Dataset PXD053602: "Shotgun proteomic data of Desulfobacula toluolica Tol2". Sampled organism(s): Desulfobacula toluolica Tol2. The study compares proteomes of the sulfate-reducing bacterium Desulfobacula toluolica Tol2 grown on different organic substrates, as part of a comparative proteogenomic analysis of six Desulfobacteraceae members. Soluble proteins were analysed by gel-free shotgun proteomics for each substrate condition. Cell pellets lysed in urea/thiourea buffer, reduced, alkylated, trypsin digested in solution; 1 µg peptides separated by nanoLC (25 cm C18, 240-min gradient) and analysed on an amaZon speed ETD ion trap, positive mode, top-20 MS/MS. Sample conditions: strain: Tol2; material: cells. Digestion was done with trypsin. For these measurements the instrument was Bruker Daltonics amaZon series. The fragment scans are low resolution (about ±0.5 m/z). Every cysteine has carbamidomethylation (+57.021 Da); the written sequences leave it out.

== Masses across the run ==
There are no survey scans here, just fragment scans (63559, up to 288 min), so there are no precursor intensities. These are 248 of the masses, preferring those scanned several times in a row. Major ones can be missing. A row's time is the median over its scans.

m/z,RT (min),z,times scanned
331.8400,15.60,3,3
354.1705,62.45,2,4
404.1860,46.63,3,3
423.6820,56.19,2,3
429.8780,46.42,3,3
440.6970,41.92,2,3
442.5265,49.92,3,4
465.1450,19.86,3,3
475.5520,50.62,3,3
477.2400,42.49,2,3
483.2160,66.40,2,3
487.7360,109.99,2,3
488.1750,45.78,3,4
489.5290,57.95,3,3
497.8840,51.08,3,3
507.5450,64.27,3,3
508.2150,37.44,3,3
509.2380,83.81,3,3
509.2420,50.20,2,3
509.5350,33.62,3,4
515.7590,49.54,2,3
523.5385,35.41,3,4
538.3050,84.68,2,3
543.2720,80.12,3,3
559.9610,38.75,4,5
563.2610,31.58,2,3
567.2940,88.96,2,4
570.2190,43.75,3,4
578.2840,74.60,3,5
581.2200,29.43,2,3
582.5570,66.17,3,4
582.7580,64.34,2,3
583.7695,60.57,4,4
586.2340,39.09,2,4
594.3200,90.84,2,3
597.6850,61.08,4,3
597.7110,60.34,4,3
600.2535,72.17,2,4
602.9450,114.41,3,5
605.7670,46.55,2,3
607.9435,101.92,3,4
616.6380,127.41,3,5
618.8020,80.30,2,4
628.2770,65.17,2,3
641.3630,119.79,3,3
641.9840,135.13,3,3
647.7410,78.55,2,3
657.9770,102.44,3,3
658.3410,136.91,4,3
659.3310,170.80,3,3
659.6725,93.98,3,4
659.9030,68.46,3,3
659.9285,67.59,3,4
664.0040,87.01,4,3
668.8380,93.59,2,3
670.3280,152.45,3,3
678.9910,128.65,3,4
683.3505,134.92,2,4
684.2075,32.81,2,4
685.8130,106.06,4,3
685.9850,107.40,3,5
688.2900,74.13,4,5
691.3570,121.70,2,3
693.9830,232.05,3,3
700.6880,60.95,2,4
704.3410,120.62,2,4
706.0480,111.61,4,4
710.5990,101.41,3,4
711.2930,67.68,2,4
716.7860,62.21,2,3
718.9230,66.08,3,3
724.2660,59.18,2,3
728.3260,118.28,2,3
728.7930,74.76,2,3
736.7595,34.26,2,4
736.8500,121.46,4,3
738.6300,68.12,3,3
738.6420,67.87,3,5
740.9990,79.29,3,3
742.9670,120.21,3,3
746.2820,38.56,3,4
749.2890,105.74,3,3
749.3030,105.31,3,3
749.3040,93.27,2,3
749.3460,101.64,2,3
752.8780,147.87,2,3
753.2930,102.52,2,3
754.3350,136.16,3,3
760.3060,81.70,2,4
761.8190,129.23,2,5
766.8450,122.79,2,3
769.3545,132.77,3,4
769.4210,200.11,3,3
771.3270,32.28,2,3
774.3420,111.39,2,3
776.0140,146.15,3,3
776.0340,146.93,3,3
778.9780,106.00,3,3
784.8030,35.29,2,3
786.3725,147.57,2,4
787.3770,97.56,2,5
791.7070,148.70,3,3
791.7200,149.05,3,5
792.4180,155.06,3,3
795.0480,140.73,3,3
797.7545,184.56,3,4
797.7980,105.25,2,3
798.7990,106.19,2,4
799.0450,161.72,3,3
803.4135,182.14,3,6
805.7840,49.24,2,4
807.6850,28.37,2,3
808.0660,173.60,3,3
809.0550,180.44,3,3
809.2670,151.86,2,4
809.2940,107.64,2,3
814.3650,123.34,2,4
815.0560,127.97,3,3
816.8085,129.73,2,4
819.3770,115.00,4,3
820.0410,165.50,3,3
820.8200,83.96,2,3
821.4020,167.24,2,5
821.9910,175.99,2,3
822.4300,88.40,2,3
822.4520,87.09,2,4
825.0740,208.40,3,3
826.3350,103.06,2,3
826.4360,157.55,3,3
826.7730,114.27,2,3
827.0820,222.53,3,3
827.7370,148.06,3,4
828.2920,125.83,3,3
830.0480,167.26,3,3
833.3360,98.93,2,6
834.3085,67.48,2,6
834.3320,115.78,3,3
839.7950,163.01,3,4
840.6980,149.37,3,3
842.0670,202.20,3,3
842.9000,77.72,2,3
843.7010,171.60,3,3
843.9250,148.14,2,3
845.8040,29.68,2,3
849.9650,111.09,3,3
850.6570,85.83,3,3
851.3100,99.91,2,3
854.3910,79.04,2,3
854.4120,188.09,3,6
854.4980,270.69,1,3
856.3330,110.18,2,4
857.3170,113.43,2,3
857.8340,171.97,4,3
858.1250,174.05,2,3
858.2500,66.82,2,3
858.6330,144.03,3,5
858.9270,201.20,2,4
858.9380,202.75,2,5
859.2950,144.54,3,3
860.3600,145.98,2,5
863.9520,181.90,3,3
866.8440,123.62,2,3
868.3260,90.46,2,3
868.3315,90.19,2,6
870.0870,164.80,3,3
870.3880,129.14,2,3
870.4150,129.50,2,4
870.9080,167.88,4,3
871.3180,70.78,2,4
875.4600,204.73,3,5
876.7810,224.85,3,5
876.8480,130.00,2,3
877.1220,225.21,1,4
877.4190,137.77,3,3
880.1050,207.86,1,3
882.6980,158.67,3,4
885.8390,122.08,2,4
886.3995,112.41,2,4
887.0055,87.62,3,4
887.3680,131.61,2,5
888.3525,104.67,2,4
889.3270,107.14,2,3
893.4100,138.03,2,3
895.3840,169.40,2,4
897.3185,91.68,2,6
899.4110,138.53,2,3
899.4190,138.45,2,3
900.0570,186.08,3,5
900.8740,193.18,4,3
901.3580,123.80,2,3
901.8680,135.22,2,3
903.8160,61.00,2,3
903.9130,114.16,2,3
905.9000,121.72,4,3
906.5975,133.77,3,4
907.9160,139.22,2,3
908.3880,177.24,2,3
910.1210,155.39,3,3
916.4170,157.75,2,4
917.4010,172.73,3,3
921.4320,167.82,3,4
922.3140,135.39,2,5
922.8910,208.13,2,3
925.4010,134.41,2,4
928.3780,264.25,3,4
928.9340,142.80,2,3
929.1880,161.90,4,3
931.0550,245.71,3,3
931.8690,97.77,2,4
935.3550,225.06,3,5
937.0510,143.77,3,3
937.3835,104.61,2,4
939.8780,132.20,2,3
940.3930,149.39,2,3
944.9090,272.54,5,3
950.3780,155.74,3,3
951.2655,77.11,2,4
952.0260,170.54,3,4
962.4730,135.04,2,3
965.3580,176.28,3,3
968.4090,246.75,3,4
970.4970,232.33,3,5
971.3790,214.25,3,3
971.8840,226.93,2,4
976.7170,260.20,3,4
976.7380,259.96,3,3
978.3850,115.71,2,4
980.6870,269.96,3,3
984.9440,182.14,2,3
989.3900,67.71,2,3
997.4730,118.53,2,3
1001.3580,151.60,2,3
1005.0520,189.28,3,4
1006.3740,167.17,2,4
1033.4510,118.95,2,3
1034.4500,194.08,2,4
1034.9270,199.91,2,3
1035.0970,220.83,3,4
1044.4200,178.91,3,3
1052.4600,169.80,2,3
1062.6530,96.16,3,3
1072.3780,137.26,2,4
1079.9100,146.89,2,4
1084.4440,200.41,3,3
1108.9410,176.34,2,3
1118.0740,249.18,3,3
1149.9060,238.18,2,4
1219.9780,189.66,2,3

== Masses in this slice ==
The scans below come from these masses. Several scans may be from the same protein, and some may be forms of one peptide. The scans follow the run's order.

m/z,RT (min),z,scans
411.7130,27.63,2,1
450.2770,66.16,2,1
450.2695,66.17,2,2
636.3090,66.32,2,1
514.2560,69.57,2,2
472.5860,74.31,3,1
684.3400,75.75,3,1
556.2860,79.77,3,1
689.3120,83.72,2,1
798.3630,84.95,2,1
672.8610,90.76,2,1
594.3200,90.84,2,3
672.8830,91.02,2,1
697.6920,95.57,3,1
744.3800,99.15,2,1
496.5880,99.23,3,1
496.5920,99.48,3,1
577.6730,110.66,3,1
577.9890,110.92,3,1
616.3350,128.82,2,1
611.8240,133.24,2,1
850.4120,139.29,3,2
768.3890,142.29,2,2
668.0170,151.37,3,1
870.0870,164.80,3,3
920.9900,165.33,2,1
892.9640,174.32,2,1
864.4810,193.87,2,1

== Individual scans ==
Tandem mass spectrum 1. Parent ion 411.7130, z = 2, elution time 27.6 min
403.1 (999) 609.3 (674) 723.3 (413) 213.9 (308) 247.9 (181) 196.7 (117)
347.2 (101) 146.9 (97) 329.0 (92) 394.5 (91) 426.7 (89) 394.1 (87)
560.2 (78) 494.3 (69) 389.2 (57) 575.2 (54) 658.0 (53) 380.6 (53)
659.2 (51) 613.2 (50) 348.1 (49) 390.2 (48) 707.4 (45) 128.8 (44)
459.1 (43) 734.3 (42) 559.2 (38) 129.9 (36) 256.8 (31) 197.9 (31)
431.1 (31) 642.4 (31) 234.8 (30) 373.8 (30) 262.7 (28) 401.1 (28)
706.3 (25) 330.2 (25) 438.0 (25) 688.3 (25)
Ions assigned:
146.9 y(1)
247.9 y(2)
347.2 y(3)
494.3 y(4)
609.3 y(5)
723.3 y(6)
213.9 b(2)
329.0 b(3)
575.2 b(5)
706.3 y(6)-17
196.7 b(2)-17
459.1 b(4)-17
Matches:
* VNDFVTK [high]

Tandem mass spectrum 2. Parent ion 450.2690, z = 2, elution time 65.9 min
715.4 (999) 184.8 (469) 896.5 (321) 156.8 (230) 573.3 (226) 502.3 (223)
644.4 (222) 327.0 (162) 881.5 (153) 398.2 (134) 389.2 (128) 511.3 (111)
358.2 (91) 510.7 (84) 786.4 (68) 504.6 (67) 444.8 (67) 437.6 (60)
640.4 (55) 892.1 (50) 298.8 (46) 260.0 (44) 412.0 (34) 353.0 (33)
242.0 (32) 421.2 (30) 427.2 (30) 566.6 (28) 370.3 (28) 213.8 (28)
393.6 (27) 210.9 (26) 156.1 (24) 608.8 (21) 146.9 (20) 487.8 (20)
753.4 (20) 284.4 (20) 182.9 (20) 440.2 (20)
Ions assigned:
389.2 y(3)
502.3 y(4)
573.3 y(5)
644.4 y(6)
715.4 y(7)
358.2 y(7)^2
786.4 y(8)
393.6 y(8)^2
327.0 b(4)
398.2 b(5)
511.3 b(6)
640.4 b(7)
753.4 b(8)
370.3 a(5)
Matches:
* LAAAALELK [very high]

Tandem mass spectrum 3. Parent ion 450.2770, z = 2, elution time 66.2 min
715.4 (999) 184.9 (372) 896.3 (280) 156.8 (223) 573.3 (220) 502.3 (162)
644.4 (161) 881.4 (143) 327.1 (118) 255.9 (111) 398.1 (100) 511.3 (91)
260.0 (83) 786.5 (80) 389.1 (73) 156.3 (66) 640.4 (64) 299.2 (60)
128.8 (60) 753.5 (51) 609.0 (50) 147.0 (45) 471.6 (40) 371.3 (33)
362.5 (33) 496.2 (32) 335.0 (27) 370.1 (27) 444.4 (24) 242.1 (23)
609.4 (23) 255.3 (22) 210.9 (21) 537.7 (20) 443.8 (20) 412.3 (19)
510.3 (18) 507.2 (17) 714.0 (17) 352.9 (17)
Same precursor as scan 2 and at about the same time. Recurring here: that scan's b(7), b(8), y(3), y(4), y(5), y(6), y(7) and y(8).
Ions assigned:
147.0 y(1)
260.0 y(2)
389.1 y(3)
502.3 y(4)
573.3 y(5)
644.4 y(6)
715.4 y(7)
786.5 y(8)
184.9 b(2)
255.9 b(3)
327.1 b(4)
398.1 b(5)
511.3 b(6)
640.4 b(7)
753.5 b(8)
242.1 y(2)-18
371.3 y(3)-18
156.8 a(2)
299.2 a(4)
370.1 a(5)
Matches:
* LAAAALELK [very high]

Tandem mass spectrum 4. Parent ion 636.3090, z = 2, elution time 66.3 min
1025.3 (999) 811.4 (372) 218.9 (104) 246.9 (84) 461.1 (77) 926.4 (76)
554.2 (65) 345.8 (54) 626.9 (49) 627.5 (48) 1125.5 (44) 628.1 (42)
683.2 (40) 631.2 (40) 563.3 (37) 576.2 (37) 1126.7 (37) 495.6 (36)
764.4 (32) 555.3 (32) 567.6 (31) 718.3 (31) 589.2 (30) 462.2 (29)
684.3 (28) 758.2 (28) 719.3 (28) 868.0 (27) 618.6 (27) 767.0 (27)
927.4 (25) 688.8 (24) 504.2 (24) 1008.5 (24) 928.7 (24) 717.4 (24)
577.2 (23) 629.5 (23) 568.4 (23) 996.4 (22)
Ions assigned:
554.2 y(4)
683.2 y(5)
811.4 y(6)
926.4 y(7)
1025.3 y(8)
246.9 b(2)
461.1 b(4)
589.2 b(5)
718.3 b(6)
996.4 b(8)
1125.5 b(9)
1008.5 y(8)-17
218.9 a(2)
462.2 b(4) isotope
927.4 y(7) isotope
1126.7 b(9) isotope
Matches:
* FVVDKEFMEK [very high]

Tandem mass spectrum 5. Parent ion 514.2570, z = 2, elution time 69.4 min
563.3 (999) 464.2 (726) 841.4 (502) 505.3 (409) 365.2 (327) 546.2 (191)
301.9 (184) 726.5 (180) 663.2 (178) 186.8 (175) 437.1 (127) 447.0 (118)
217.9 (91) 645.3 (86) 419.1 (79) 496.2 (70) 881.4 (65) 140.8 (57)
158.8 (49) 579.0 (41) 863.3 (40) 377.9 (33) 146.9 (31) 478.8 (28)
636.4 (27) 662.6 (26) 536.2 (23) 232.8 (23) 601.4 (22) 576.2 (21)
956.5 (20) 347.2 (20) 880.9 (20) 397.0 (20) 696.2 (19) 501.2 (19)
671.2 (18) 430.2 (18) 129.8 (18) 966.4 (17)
Ions assigned:
146.9 y(1)
217.9 y(2)
365.2 y(3)
464.2 y(4)
232.8 y(4)^2
563.3 y(5)
726.5 y(6)
841.4 y(7)
956.5 y(8)
478.8 y(8)^2
186.8 b(2)
301.9 b(3)
663.2 b(6)
881.4 b(8)
347.2 y(3)-18
447.0 b(4)-18
546.2 b(5)-18
645.3 b(6)-18
863.3 b(8)-18
437.1 a(4)
536.2 a(5)
505.3 precursor-18^2
Matches:
* ADDYVVFAK [very high]

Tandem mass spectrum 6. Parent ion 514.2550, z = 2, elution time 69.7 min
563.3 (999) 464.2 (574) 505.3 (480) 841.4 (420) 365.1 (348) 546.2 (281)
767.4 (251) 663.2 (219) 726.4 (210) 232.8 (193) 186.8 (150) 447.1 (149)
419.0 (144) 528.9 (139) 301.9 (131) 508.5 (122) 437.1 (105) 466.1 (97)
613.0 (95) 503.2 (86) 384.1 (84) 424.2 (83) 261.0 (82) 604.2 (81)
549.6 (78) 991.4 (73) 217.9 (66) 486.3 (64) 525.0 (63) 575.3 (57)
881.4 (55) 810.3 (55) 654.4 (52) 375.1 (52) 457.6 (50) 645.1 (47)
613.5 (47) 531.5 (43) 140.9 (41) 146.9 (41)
The same precursor as scan 5 and at about the same time. Recurring here: scan 5's y(1), y(2), y(3), y(4), y(4)^2, y(5), y(6) and y(7).
Ions assigned:
146.9 y(1)
217.9 y(2)
365.1 y(3)
464.2 y(4)
232.8 y(4)^2
563.3 y(5)
726.4 y(6)
841.4 y(7)
301.9 b(3)
663.2 b(6)
810.3 b(7)
881.4 b(8)
447.1 b(4)-18
546.2 b(5)-18
645.1 b(6)-18
437.1 a(4)
505.3 precursor-18^2
Matches:
* ADDYVVFAK [very high]

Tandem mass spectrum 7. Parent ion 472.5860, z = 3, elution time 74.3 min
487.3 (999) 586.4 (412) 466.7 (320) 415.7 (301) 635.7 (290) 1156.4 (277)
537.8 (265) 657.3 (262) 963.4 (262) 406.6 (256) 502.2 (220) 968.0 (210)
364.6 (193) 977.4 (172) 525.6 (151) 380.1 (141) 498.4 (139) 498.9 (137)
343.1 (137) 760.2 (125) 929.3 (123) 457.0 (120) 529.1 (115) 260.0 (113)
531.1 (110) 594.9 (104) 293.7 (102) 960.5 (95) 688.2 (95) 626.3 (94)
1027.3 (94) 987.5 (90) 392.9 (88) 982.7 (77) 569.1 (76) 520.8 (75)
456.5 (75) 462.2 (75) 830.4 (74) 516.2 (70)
Ions assigned:
260.0 y(2)
487.3 y(4)
586.4 y(5)
293.7 y(5)^2
657.3 y(6)
364.6 y(7)^2
688.2 b(6)
380.1 b(7)^2
830.4 b(8)
415.7 b(8)^2
929.3 b(9)
529.1 b(10)^2
1156.4 b(11)
635.7 b(12)^2
406.6 b(8)-18^2
626.3 b(12)-18^2
466.7 precursor-18^3
Matches:
* DLKDTDAAVQVLK [very high]

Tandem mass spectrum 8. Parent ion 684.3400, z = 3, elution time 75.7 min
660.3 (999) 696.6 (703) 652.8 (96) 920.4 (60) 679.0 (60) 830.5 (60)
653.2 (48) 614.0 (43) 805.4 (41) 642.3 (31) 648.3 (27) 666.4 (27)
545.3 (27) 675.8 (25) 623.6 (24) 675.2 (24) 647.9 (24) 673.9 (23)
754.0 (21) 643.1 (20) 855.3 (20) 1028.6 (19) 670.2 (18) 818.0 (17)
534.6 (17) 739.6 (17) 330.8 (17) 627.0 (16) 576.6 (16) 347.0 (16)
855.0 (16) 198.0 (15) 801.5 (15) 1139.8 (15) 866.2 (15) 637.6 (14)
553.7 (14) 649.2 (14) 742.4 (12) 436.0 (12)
Ions assigned:
1028.6 y(9)
648.3 y(11)^2
696.6 y(12)^2
754.0 y(13)^2
545.3 b(5)
660.3 b(6)
642.3 b(6)-18
673.9 b(12)-18^2
Matches:
* TSDLKDPHENLNNLLATR [high]

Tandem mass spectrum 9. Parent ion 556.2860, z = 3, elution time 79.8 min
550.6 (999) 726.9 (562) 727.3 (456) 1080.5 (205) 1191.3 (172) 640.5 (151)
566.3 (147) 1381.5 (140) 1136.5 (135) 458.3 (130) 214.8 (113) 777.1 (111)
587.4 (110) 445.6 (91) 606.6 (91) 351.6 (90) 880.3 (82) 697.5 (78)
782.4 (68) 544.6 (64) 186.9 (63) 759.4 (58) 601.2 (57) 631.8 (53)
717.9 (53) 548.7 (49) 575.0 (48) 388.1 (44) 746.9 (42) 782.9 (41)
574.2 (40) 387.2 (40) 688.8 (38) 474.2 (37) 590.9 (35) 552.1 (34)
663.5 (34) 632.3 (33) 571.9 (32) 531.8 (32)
Ions assigned:
387.2 y(3)
458.3 y(4)
587.4 y(5)
351.6 y(6)^2
759.4 y(7)
606.6 y(11)^2
1381.5 y(13)
726.9 y(14)^2
777.1 y(15)^2
1080.5 b(11)
640.5 b(13)^2
697.5 b(14)^2
746.9 b(15)^2
717.9 y(14)-18^2
445.6 b(9)-18^2
474.2 b(10)-18^2
531.8 b(11)-18^2
631.8 b(13)-18^2
550.6 precursor-18^3
Matches:
* LTAGIHSDLGDEALVR [very high]

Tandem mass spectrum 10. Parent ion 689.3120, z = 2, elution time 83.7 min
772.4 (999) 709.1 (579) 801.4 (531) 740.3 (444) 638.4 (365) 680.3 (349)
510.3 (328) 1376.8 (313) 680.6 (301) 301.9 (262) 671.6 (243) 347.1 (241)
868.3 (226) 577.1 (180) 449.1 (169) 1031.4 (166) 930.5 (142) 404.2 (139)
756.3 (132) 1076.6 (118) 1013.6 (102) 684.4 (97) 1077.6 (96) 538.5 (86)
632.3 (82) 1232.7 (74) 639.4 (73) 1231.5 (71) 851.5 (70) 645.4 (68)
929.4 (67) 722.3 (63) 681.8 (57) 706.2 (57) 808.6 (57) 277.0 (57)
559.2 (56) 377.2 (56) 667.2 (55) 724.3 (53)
Ions assigned:
347.1 y(3)
510.3 y(4)
638.4 y(6)
801.4 y(7)
929.4 y(8)
1076.6 y(9)
632.3 y(11)^2
301.9 b(3)
449.1 b(4)
577.1 b(5)
740.3 b(6)
868.3 b(8)
1031.4 b(9)
1231.5 b(11)
559.2 b(5)-18
722.3 b(6)-18
680.3 precursor-18^2
639.4 y(6) isotope
1077.6 y(9) isotope
Matches:
* DGEFQYGAYTVK [very high]

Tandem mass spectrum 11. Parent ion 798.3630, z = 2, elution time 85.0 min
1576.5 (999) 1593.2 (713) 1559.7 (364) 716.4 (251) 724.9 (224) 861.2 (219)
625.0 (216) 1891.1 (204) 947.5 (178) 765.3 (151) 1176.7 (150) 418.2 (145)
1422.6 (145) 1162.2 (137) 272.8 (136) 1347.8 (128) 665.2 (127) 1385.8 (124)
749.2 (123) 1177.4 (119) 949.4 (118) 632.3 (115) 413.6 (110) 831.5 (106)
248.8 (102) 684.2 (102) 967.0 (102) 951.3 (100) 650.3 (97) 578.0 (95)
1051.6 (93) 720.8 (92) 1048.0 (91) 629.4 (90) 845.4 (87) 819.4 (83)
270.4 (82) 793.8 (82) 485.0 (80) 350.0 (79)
Ions assigned:
629.4 y(5)
716.4 y(6)
831.5 y(7)
1176.7 y(10)
1347.8 y(12)
724.9 y(13)^2
650.3 b(6)
765.3 b(7)
632.3 b(6)-18
949.4 b(9)-18
Matches:
* FTGNTEDDSPIMLR [very high]

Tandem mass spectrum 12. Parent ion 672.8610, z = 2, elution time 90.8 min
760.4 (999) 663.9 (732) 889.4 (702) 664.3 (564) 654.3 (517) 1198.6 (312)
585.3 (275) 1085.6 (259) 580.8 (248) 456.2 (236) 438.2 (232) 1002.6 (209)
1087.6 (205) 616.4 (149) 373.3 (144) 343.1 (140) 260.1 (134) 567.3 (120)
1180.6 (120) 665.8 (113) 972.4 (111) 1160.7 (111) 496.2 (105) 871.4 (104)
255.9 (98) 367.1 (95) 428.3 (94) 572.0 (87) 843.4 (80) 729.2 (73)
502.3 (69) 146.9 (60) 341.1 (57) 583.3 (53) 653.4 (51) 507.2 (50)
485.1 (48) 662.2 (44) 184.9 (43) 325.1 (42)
Ions assigned:
146.9 y(1)
260.1 y(2)
373.3 y(3)
502.3 y(4)
616.4 y(5)
760.4 y(7)
889.4 y(8)
1002.6 y(9)
1160.7 y(11)
580.8 y(11)^2
184.9 b(2)
343.1 b(4)
456.2 b(5)
585.3 b(6)
729.2 b(8)
843.4 b(9)
972.4 b(10)
1085.6 b(11)
1198.6 b(12)
871.4 y(8)-18
325.1 b(4)-18
438.2 b(5)-18
567.3 b(6)-18
654.3 b(7)-18
1180.6 b(12)-18
428.3 a(5)
663.9 precursor-18^2
Matches:
* ALASLESGNELLK [very high]

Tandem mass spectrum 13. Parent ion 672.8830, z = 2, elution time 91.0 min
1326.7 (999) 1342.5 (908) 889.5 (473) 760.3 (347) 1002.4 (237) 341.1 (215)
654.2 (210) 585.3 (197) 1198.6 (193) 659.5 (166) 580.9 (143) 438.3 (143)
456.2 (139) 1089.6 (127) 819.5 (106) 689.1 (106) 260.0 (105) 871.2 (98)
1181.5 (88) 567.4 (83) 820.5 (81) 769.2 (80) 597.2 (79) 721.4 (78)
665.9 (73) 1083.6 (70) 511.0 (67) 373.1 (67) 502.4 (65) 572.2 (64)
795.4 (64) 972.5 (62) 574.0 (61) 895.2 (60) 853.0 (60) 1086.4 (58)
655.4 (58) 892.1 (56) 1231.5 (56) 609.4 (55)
The same precursor as scan 12 and at about the same time. Shared peaks include that scan's b(12), y(2), y(3), y(4), y(7), y(8), y(9) and y(11)^2.
Ions assigned:
260.0 y(2)
373.1 y(3)
502.4 y(4)
760.3 y(7)
889.5 y(8)
1002.4 y(9)
1089.6 y(10)
580.9 y(11)^2
456.2 b(5)
585.3 b(6)
972.5 b(10)
1198.6 b(12)
655.4 y(6)-18
438.3 b(5)-18
567.4 b(6)-18
654.2 b(7)-18
1181.5 b(12)-17
Matches:
* ALASLESGNELLK [very high]

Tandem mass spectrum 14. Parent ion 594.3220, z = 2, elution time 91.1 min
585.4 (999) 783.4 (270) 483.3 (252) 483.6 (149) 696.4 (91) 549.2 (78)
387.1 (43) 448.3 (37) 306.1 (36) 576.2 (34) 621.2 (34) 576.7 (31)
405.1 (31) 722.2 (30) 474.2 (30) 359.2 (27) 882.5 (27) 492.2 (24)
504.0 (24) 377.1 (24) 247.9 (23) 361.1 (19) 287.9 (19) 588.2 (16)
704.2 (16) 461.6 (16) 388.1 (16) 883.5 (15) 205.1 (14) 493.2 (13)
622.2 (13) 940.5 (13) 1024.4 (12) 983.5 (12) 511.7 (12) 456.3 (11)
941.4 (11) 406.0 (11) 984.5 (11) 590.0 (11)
Ions assigned:
448.3 y(4)
549.2 y(5)
696.4 y(6)
783.4 y(7)
882.5 y(8)
306.1 b(3)
405.1 b(4)
492.2 b(5)
483.3 y(9)-18^2
387.1 b(4)-18
474.2 b(5)-18
621.2 b(6)-18
722.2 b(7)-18
377.1 a(4)
585.4 precursor-18^2
388.1 b(4)-18 isotope
406.0 b(4) isotope
622.2 b(6)-18 isotope
883.5 y(8) isotope
Matches:
* FGTVSFTSITK [very high]

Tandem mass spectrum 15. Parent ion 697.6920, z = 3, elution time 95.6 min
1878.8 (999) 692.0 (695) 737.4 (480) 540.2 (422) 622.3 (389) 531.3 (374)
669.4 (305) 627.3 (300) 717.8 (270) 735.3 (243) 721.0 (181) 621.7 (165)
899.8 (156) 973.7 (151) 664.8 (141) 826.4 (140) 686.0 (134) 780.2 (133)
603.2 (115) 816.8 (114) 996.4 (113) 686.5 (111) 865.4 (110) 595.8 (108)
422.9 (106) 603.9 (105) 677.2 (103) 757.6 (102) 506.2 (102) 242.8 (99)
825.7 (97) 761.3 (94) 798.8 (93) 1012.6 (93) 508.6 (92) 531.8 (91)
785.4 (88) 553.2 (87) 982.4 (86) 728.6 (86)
Ions assigned:
422.9 y(3)
622.3 y(5)
737.4 y(6)
540.2 y(9)^2
761.3 y(13)^2
1878.8 y(16)
627.3 y(16)^3
996.4 y(17)^2
664.8 y(17)^3
1012.6 b(9)
621.7 b(11)^2
735.3 b(13)^2
531.3 y(9)-18^2
595.8 y(10)-18^2
553.2 b(5)-17
865.4 b(8)-18
816.8 y(14)-17^2 or y(14)-18^2
825.7 y(14)^2 or b(15)-18^2
899.8 b(16)-18^2 or b(16)-17^2
692.0 precursor-18^3
Matches:
* VLNDKELAEQTIDKAFEK [very high]

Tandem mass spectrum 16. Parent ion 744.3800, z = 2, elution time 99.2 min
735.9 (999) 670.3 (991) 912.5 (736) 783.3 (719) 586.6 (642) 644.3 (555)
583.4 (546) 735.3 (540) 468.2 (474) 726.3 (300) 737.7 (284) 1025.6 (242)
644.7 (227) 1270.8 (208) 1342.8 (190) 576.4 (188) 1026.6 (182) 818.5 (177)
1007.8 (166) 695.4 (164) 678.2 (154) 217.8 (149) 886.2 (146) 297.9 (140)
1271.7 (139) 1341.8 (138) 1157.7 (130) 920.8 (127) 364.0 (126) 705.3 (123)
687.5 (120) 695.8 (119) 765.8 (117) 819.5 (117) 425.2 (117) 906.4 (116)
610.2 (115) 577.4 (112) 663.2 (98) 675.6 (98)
Ions assigned:
468.2 y(4)
583.4 y(5)
670.3 y(6)
783.3 y(7)
912.5 y(8)
1025.6 y(9)
644.3 y(11)^2
576.4 b(5)
705.3 b(6)
818.5 b(7)
1157.7 b(10)
1341.8 b(12)
735.9 precursor-18^2
819.5 b(7) isotope
1026.6 y(9) isotope
Matches:
* VTDFLELSDHIAK [very high]

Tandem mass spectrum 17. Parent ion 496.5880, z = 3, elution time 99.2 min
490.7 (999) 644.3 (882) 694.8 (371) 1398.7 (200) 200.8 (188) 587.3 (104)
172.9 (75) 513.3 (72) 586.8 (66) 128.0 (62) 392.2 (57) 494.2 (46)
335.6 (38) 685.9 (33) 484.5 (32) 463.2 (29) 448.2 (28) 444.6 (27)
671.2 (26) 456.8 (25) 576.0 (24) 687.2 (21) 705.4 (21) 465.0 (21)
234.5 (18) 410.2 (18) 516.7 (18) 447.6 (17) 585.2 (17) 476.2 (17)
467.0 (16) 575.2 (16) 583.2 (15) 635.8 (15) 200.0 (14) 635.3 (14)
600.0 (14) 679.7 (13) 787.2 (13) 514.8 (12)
The same neutral mass as scan 16, at another charge and at about the same time. Recurring here: that scan's b(5), b(6), y(5) and y(11)^2.
Ions assigned:
583.2 y(5)
335.6 y(6)^2
392.2 y(7)^2
456.8 y(8)^2
513.3 y(9)^2
587.3 y(10)^2
644.3 y(11)^2
694.8 y(12)^2
200.8 b(2)
463.2 b(4)
576.0 b(5)
705.4 b(6)
671.2 b(12)^2
685.9 y(12)-18^2
687.2 b(6)-18
172.9 a(2)
490.7 precursor-18^3
Matches:
* VTDFLELSDHIAK [very high]

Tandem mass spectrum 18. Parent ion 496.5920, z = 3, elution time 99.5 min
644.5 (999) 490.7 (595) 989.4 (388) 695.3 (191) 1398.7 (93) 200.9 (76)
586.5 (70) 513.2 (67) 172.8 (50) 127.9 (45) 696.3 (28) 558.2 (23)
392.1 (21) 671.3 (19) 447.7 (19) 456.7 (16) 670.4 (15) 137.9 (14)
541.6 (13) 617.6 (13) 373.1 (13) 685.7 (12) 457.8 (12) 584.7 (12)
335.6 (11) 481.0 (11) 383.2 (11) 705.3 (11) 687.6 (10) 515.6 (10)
The same neutral mass as scan 16, at another charge and at about the same time. Shared peaks include that scan's b(6), y(6) and y(11)^2.
Ions assigned:
670.4 y(6)
392.1 y(7)^2
513.2 y(9)^2
644.5 y(11)^2
695.3 y(12)^2
705.3 b(6)
558.2 b(5)-18
490.7 precursor-18^3
Matches:
* VTDFLELSDHIAK [very high]

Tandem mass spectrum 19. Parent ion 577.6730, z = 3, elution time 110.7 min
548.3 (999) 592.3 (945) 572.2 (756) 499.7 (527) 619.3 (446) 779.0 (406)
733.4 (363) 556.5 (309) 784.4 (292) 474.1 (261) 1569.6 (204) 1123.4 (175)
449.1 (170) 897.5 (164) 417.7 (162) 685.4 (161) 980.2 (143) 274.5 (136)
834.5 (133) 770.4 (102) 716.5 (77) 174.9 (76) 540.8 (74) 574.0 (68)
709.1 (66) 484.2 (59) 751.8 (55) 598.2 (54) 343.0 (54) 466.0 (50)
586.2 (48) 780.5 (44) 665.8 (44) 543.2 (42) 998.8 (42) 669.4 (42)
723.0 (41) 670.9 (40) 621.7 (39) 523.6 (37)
Ions assigned:
548.3 y(4)
274.5 y(4)^2
619.3 y(5)
733.4 y(6)
834.5 y(7)
417.7 y(7)^2
474.1 y(8)^2
523.6 y(9)^2
572.2 b(6)
685.4 b(7)
784.4 b(8)
897.5 b(9)
449.1 b(9)^2
499.7 b(10)^2
556.5 b(11)^2
592.3 b(12)^2
779.0 b(15)^2
716.5 y(6)-17
770.4 b(15)-17^2 or b(15)-18^2
Matches:
* KGASDLLVITNAPYIR [very high]

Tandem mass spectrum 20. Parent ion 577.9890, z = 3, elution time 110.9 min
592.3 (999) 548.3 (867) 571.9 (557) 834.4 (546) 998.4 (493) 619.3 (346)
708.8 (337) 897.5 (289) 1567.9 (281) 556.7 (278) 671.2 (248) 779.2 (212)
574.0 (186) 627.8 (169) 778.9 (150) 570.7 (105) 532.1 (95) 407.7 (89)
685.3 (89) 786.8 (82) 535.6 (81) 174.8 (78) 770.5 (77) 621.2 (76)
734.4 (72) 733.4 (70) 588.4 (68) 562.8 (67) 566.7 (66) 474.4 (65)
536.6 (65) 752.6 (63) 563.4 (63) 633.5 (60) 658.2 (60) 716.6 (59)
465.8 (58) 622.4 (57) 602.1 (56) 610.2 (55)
Ions assigned:
548.3 y(4)
619.3 y(5)
733.4 y(6)
834.4 y(7)
474.4 y(8)^2
685.3 b(7)
897.5 b(9)
998.4 b(10)
556.7 b(11)^2
592.3 b(12)^2
779.2 b(15)^2
627.8 y(11)-18^2
571.9 precursor-18^3
Matches:
* KGASDLLVITNAPYIR isolated at M+1 [very high]

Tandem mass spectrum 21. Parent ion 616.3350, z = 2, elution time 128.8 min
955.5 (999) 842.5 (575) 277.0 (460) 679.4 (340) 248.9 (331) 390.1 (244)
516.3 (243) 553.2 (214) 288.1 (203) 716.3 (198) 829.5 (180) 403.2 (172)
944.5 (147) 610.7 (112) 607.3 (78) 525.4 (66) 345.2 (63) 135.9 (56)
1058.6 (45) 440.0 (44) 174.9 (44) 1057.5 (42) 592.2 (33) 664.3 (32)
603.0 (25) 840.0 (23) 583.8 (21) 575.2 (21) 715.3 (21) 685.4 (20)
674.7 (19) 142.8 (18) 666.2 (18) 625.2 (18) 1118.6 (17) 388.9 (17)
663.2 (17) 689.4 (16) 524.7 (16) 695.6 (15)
Ions assigned:
288.1 y(2)
403.2 y(3)
516.3 y(4)
679.4 y(5)
842.5 y(6)
955.5 y(7)
277.0 b(2)
390.1 b(3)
553.2 b(4)
716.3 b(5)
829.5 b(6)
944.5 b(7)
1057.5 b(8)
248.9 a(2)
525.4 a(4)
607.3 precursor-18^2
Matches:
* IYIYYIDLR [very high]

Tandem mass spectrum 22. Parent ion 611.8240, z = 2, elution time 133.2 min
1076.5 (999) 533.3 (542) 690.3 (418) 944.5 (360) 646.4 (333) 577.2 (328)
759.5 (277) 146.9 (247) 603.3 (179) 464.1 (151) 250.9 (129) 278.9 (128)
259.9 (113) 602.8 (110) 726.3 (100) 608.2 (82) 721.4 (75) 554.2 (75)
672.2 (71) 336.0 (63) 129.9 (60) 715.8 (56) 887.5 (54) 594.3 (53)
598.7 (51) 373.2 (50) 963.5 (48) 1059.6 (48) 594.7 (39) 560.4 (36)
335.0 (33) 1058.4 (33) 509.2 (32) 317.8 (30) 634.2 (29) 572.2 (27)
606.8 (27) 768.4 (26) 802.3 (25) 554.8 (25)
Ions assigned:
146.9 y(1)
373.2 y(3)
533.3 y(4)
646.4 y(5)
759.5 y(6)
887.5 y(7)
944.5 y(8)
554.2 y(9)^2
278.9 b(2)
336.0 b(3)
464.1 b(4)
577.2 b(5)
690.3 b(6)
963.5 b(8)
1076.5 b(9)
672.2 b(6)-18
1058.4 b(9)-18
1059.6 b(9)-17
602.8 precursor-18^2
Matches:
* DYGQLICLIK [very high]

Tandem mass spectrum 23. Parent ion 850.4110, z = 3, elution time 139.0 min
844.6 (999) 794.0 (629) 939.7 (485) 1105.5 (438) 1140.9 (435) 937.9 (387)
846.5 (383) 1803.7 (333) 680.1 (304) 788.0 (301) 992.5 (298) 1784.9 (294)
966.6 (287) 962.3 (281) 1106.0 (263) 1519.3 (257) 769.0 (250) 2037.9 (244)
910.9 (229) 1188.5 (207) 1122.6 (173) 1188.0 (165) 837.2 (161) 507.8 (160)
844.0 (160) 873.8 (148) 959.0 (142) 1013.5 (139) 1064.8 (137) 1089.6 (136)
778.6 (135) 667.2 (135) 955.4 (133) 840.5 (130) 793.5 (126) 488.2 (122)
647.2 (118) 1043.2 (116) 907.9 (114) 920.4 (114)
Ions assigned:
488.2 y(4)
1013.5 y(8)
667.2 y(10)^2
1803.7 y(14)
937.9 y(15)^2
2037.9 y(16)
680.1 y(16)^3
1105.5 y(18)^2
1140.9 y(19)^2
794.0 y(20)^3
1089.6 b(11)
769.0 b(14)^2
873.8 b(16)^2
1188.5 b(21)^2
788.0 y(20)-18^3 or y(12)^2
844.6 precursor-18^3
Matches:
* GIVAGNYALDDQRYPLWEAIER [very high]

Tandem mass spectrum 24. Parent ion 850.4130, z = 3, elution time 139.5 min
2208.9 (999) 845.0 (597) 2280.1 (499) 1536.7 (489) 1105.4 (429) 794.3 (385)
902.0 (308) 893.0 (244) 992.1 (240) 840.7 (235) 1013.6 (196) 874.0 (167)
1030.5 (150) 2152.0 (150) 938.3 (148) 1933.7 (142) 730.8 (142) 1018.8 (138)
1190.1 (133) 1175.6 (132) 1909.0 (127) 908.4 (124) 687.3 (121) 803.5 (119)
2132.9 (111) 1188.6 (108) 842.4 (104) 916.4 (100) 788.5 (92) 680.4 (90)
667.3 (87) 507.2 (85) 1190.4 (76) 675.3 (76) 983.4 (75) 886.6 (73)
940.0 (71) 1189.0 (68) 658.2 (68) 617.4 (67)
The same precursor as scan 23. Shared peaks include scan 23's b(16)^2, y(8), y(10)^2, y(15)^2, y(16)^3 and y(18)^2.
Ions assigned:
617.4 y(5)
803.5 y(6)
916.4 y(7)
1013.6 y(8)
507.2 y(8)^2
667.3 y(10)^2
730.8 y(11)^2
788.5 y(12)^2
902.0 y(14)^2
938.3 y(15)^2
680.4 y(16)^3
2152.0 y(17)
2208.9 y(18)
1105.4 y(18)^2
2280.1 y(19)
1190.1 y(20)^2
675.3 b(7)
687.3 b(13)^2
1536.7 b(14)
874.0 b(16)^2
2132.9 b(19)
658.2 b(7)-17
842.4 b(9)-17
Matches:
* GIVAGNYALDDQRYPLWEAIER [very high]

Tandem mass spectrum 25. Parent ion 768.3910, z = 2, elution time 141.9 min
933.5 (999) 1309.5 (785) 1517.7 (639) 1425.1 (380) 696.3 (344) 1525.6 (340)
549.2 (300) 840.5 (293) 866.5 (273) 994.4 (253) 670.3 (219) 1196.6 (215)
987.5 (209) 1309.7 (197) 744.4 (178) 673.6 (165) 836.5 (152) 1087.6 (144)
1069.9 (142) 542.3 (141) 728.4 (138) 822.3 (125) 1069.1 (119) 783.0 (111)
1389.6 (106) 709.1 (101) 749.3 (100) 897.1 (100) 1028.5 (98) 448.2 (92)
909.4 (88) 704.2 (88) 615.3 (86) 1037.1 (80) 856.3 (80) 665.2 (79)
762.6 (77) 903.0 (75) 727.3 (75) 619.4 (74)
Ions assigned:
448.2 y(3)
549.2 y(4)
696.3 y(5)
866.5 y(7)
994.4 y(9)
1196.6 y(11)
1309.5 y(12)
542.3 b(5)
670.3 b(7)
727.3 b(8)
840.5 b(9)
987.5 b(10)
1389.6 b(13)
Matches:
* IIISDGAGLFTWDK [very high]

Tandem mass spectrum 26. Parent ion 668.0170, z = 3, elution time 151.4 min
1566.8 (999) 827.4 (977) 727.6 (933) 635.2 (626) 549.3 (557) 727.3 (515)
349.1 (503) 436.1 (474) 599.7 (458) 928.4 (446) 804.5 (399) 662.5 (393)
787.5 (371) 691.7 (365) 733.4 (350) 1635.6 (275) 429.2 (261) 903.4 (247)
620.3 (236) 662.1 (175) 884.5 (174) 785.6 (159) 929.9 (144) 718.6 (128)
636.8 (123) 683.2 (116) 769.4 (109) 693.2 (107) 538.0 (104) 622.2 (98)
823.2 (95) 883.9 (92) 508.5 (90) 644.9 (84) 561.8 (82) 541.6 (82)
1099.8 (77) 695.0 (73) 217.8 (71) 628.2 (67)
Ions assigned:
349.1 y(3)
436.1 y(4)
549.3 y(5)
620.3 y(6)
733.4 y(7)
804.5 y(8)
903.4 y(9)
508.5 y(10)^2
787.5 y(15)^2
429.2 b(5)
599.7 b(12)^2
635.2 b(13)^2
691.7 b(14)^2
727.6 b(15)^2
1566.8 b(16)
827.4 b(17)^2
928.4 b(19)^2
883.9 b(18)-18^2
541.6 b(11)-18^2 or b(11)-17^2
683.2 b(14)-18^2 or b(14)-17^2
662.1 precursor-18^3
Matches:
* AAATNPDCGQLVALAISMAK [very high]

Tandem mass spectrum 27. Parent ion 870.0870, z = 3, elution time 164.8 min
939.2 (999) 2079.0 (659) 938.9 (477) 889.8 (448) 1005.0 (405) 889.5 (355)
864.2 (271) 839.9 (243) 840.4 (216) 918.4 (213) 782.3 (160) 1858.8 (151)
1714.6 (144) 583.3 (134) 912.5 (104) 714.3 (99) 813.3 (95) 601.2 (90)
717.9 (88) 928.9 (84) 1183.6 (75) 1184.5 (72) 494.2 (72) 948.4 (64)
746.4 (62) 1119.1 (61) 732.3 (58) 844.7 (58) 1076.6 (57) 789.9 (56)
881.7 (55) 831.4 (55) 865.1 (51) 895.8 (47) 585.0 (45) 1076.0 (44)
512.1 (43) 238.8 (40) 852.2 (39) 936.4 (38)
Ions assigned:
717.9 y(14)^2
782.3 y(15)^2
839.9 y(16)^2
889.8 y(17)^2
939.2 y(18)^2
1005.0 y(19)^2
2079.0 y(20)
1076.0 y(21)^2
1119.1 y(22)^2
746.4 y(22)^3
1183.6 y(23)^2
601.2 b(6)
732.3 b(7)
831.4 b(8)
1714.6 b(17)
494.2 y(4)-18
1858.8 y(18)-18
583.3 b(6)-18
714.3 b(7)-18
813.3 b(8)-18
912.5 b(9)-18
864.2 precursor-18^3
Matches:
* EIESAAMVVDEVAEAAVVPVSHDIK [very high]

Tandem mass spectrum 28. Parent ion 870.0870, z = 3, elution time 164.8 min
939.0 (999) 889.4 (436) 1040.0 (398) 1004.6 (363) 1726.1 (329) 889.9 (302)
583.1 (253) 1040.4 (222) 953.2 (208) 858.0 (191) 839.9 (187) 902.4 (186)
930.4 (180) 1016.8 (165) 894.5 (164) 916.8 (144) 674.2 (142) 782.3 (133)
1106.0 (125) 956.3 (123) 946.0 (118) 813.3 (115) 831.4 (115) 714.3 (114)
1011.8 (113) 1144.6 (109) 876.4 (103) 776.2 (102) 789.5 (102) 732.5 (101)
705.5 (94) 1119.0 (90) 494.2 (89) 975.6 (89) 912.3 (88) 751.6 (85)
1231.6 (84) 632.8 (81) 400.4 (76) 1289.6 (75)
The same precursor as scan 27 and at about the same time. Shared peaks include scan 27's b(7), b(8), y(15)^2, y(16)^2, y(17)^2, y(18)^2, y(19)^2 and y(22)^2.
Ions assigned:
894.5 y(8)
632.8 y(12)^2
782.3 y(15)^2
839.9 y(16)^2
889.4 y(17)^2
939.0 y(18)^2
1004.6 y(19)^2
1040.0 y(20)^2
1119.0 y(22)^2
789.5 y(23)^3
732.5 b(7)
831.4 b(8)
930.4 b(9)
858.0 b(17)^2
956.3 b(19)^2
494.2 y(4)-18
876.4 y(8)-18
975.6 y(9)-18
583.1 b(6)-18
714.3 b(7)-18
813.3 b(8)-18
912.3 b(9)-18
902.4 a(9)
Matches:
* EIESAAMVVDEVAEAAVVPVSHDIK [high]

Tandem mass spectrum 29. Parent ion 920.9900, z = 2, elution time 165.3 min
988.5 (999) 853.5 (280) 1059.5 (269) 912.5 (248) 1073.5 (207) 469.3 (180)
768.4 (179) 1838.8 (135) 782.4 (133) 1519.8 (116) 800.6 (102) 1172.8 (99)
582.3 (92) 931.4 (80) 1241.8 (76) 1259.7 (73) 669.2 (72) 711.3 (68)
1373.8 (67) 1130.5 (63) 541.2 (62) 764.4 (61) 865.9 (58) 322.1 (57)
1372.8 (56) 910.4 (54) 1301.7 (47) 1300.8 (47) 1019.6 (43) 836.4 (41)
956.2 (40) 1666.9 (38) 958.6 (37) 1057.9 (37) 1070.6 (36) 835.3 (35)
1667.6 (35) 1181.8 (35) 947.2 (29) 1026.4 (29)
Ions assigned:
322.1 y(2)
469.3 y(3)
582.3 y(4)
711.3 y(5)
768.4 y(6)
931.4 y(7)
988.5 y(8)
1059.5 y(9)
1172.8 y(10)
1300.8 y(12)
800.6 y(15)^2
541.2 b(5)
669.2 b(7)
782.4 b(8)
853.5 b(9)
910.4 b(10)
1073.5 b(11)
1130.5 b(12)
1259.7 b(13)
1372.8 b(14)
1519.8 b(15)
1666.9 b(16)
764.4 b(8)-18
835.3 b(9)-18
836.4 b(9)-17
1241.8 b(13)-18
1301.7 y(12) isotope
Matches:
* IQEGIGALAGYGEIFFR [very high]

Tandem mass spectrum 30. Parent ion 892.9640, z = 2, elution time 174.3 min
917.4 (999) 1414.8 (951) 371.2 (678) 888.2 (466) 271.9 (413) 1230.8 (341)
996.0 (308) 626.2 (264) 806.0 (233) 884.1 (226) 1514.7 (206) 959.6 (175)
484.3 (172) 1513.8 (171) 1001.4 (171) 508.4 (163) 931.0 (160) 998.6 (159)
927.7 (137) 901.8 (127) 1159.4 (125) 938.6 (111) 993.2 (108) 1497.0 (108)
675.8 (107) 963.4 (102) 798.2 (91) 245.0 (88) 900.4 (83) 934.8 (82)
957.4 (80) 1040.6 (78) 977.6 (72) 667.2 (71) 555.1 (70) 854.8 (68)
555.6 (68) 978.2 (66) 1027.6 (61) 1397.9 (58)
Ions assigned:
271.9 y(2)
371.2 y(3)
484.3 y(4)
555.6 y(5)
626.2 y(6)
927.7 y(9)
1159.4 b(12)
1230.8 b(13)
1414.8 b(15)
1513.8 b(16)
884.1 precursor-18^2
Matches:
* SGGVDIMVVDSVAALVPR [high]

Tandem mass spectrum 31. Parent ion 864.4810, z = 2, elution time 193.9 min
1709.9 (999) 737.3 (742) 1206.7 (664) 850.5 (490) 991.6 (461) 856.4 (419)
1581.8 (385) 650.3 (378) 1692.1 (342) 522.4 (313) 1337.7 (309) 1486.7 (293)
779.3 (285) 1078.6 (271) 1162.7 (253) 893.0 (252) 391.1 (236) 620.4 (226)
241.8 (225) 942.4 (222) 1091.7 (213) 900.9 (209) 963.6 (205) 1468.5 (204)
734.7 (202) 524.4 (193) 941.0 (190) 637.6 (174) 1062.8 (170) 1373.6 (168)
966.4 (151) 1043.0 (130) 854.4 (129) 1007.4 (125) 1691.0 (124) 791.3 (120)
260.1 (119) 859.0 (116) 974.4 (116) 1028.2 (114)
Ions assigned:
260.1 y(2)
391.1 y(3)
522.4 y(4)
650.3 y(6)
737.3 y(7)
850.5 y(8)
963.6 y(9)
1091.7 y(10)
1162.7 y(11)
1486.7 y(14)
779.3 y(15)^2
637.6 b(7)
991.6 b(10)
1078.6 b(11)
1206.7 b(13)
1337.7 b(14)
1581.8 b(16)
620.4 b(7)-17
974.4 b(10)-17
856.4 precursor-17^2
Matches:
* GIANPIAQILSGAMMLK [very high]

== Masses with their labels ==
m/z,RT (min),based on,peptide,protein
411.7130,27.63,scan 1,VNDFVTK,"Conserved uncharacterized protein, DUF35 (K0NKN5)"
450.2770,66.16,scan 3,LAAAALELK,Conserved uncharacterized protein (K0NNK0)
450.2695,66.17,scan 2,LAAAALELK,Conserved uncharacterized protein (K0NNK0)
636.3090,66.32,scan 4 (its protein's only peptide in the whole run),FVVDKEFMEK,Conserved uncharacterized protein (K0NKZ6) (rests on one peptide)
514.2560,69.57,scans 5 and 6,ADDYVVFAK,Conserved uncharacterized protein (K0NNK0)
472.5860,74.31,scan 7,DLKDTDAAVQVLK,Conserved uncharacterized protein (K0NNK0)
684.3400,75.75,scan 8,TSDLKDPHENLNNLLATR,Conserved uncharacterized protein (K0N4X0)
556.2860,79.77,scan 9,LTAGIHSDLGDEALVR,Conserved uncharacterized protein (K0NNK0)
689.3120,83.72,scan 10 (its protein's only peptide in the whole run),DGEFQYGAYTVK,tkt (rests on one peptide)
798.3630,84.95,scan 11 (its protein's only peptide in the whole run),FTGNTEDDSPIMLR,pfk (rests on one peptide)
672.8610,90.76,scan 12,ALASLESGNELLK,Conserved uncharacterized protein (K0NNK0)
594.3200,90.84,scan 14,FGTVSFTSITK,"Conserved uncharacterized protein, DUF35 (K0NKN5)"
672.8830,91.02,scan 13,ALASLESGNELLK,Conserved uncharacterized protein (K0NNK0)
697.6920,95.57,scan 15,VLNDKELAEQTIDKAFEK,Conserved uncharacterized protein (K0NNK0)
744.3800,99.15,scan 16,VTDFLELSDHIAK,Conserved uncharacterized protein (K0NNK0)
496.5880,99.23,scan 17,VTDFLELSDHIAK,Conserved uncharacterized protein (K0NNK0)
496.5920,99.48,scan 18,VTDFLELSDHIAK,Conserved uncharacterized protein (K0NNK0)
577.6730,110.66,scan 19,KGASDLLVITNAPYIR,Conserved uncharacterized protein (K0NP62)
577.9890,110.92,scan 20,KGASDLLVITNAPYIR isolated at M+1,Conserved uncharacterized protein (K0NP62)
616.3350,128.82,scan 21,IYIYYIDLR,qmoA
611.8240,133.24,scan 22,DYGQLICLIK,Conserved uncharacterized protein (K0NNK0)
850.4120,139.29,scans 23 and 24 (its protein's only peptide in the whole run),GIVAGNYALDDQRYPLWEAIER,Fusion protein: glycine cleavage T-protein and glycine hydroxymethyltransferase (K0NPS0) (rests on one peptide)
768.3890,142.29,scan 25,IIISDGAGLFTWDK,Conserved uncharacterized protein (K0N4X0)
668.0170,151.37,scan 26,AAATNPDCGQLVALAISMAK,Conserved uncharacterized protein (K0NNK0)
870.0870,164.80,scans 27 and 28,EIESAAMVVDEVAEAAVVPVSHDIK,acsA4
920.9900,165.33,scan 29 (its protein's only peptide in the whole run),IQEGIGALAGYGEIFFR,pccB (rests on one peptide)
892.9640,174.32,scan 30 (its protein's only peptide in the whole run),SGGVDIMVVDSVAALVPR,recA (rests on one peptide)
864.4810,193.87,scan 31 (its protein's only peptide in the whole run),GIANPIAQILSGAMMLK,leuB (rests on one peptide)

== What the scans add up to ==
- Scans 1 and 14: 2 peptides of Conserved uncharacterized protein, DUF35 (TOL2_C11430, K0NKN5). These scans cover residues 13-30 of its 143 residues.
- Scans 2, 3, 5, 6, 7, 9, 12, 13, 15, 16, 17, 18, 22 and 26: 9 peptides of Conserved uncharacterized protein (TOL2_C21810, K0NNK0). These scans cover residues 91-99, 118-148, 152-160, 213-225, 281-313, 413-428 and 545-554 of its 639 residues.
- Scans 8 and 25: 2 peptides of Conserved uncharacterized protein (TOL2_C09990, K0N4X0). These scans cover residues 114-145 of its 153 residues.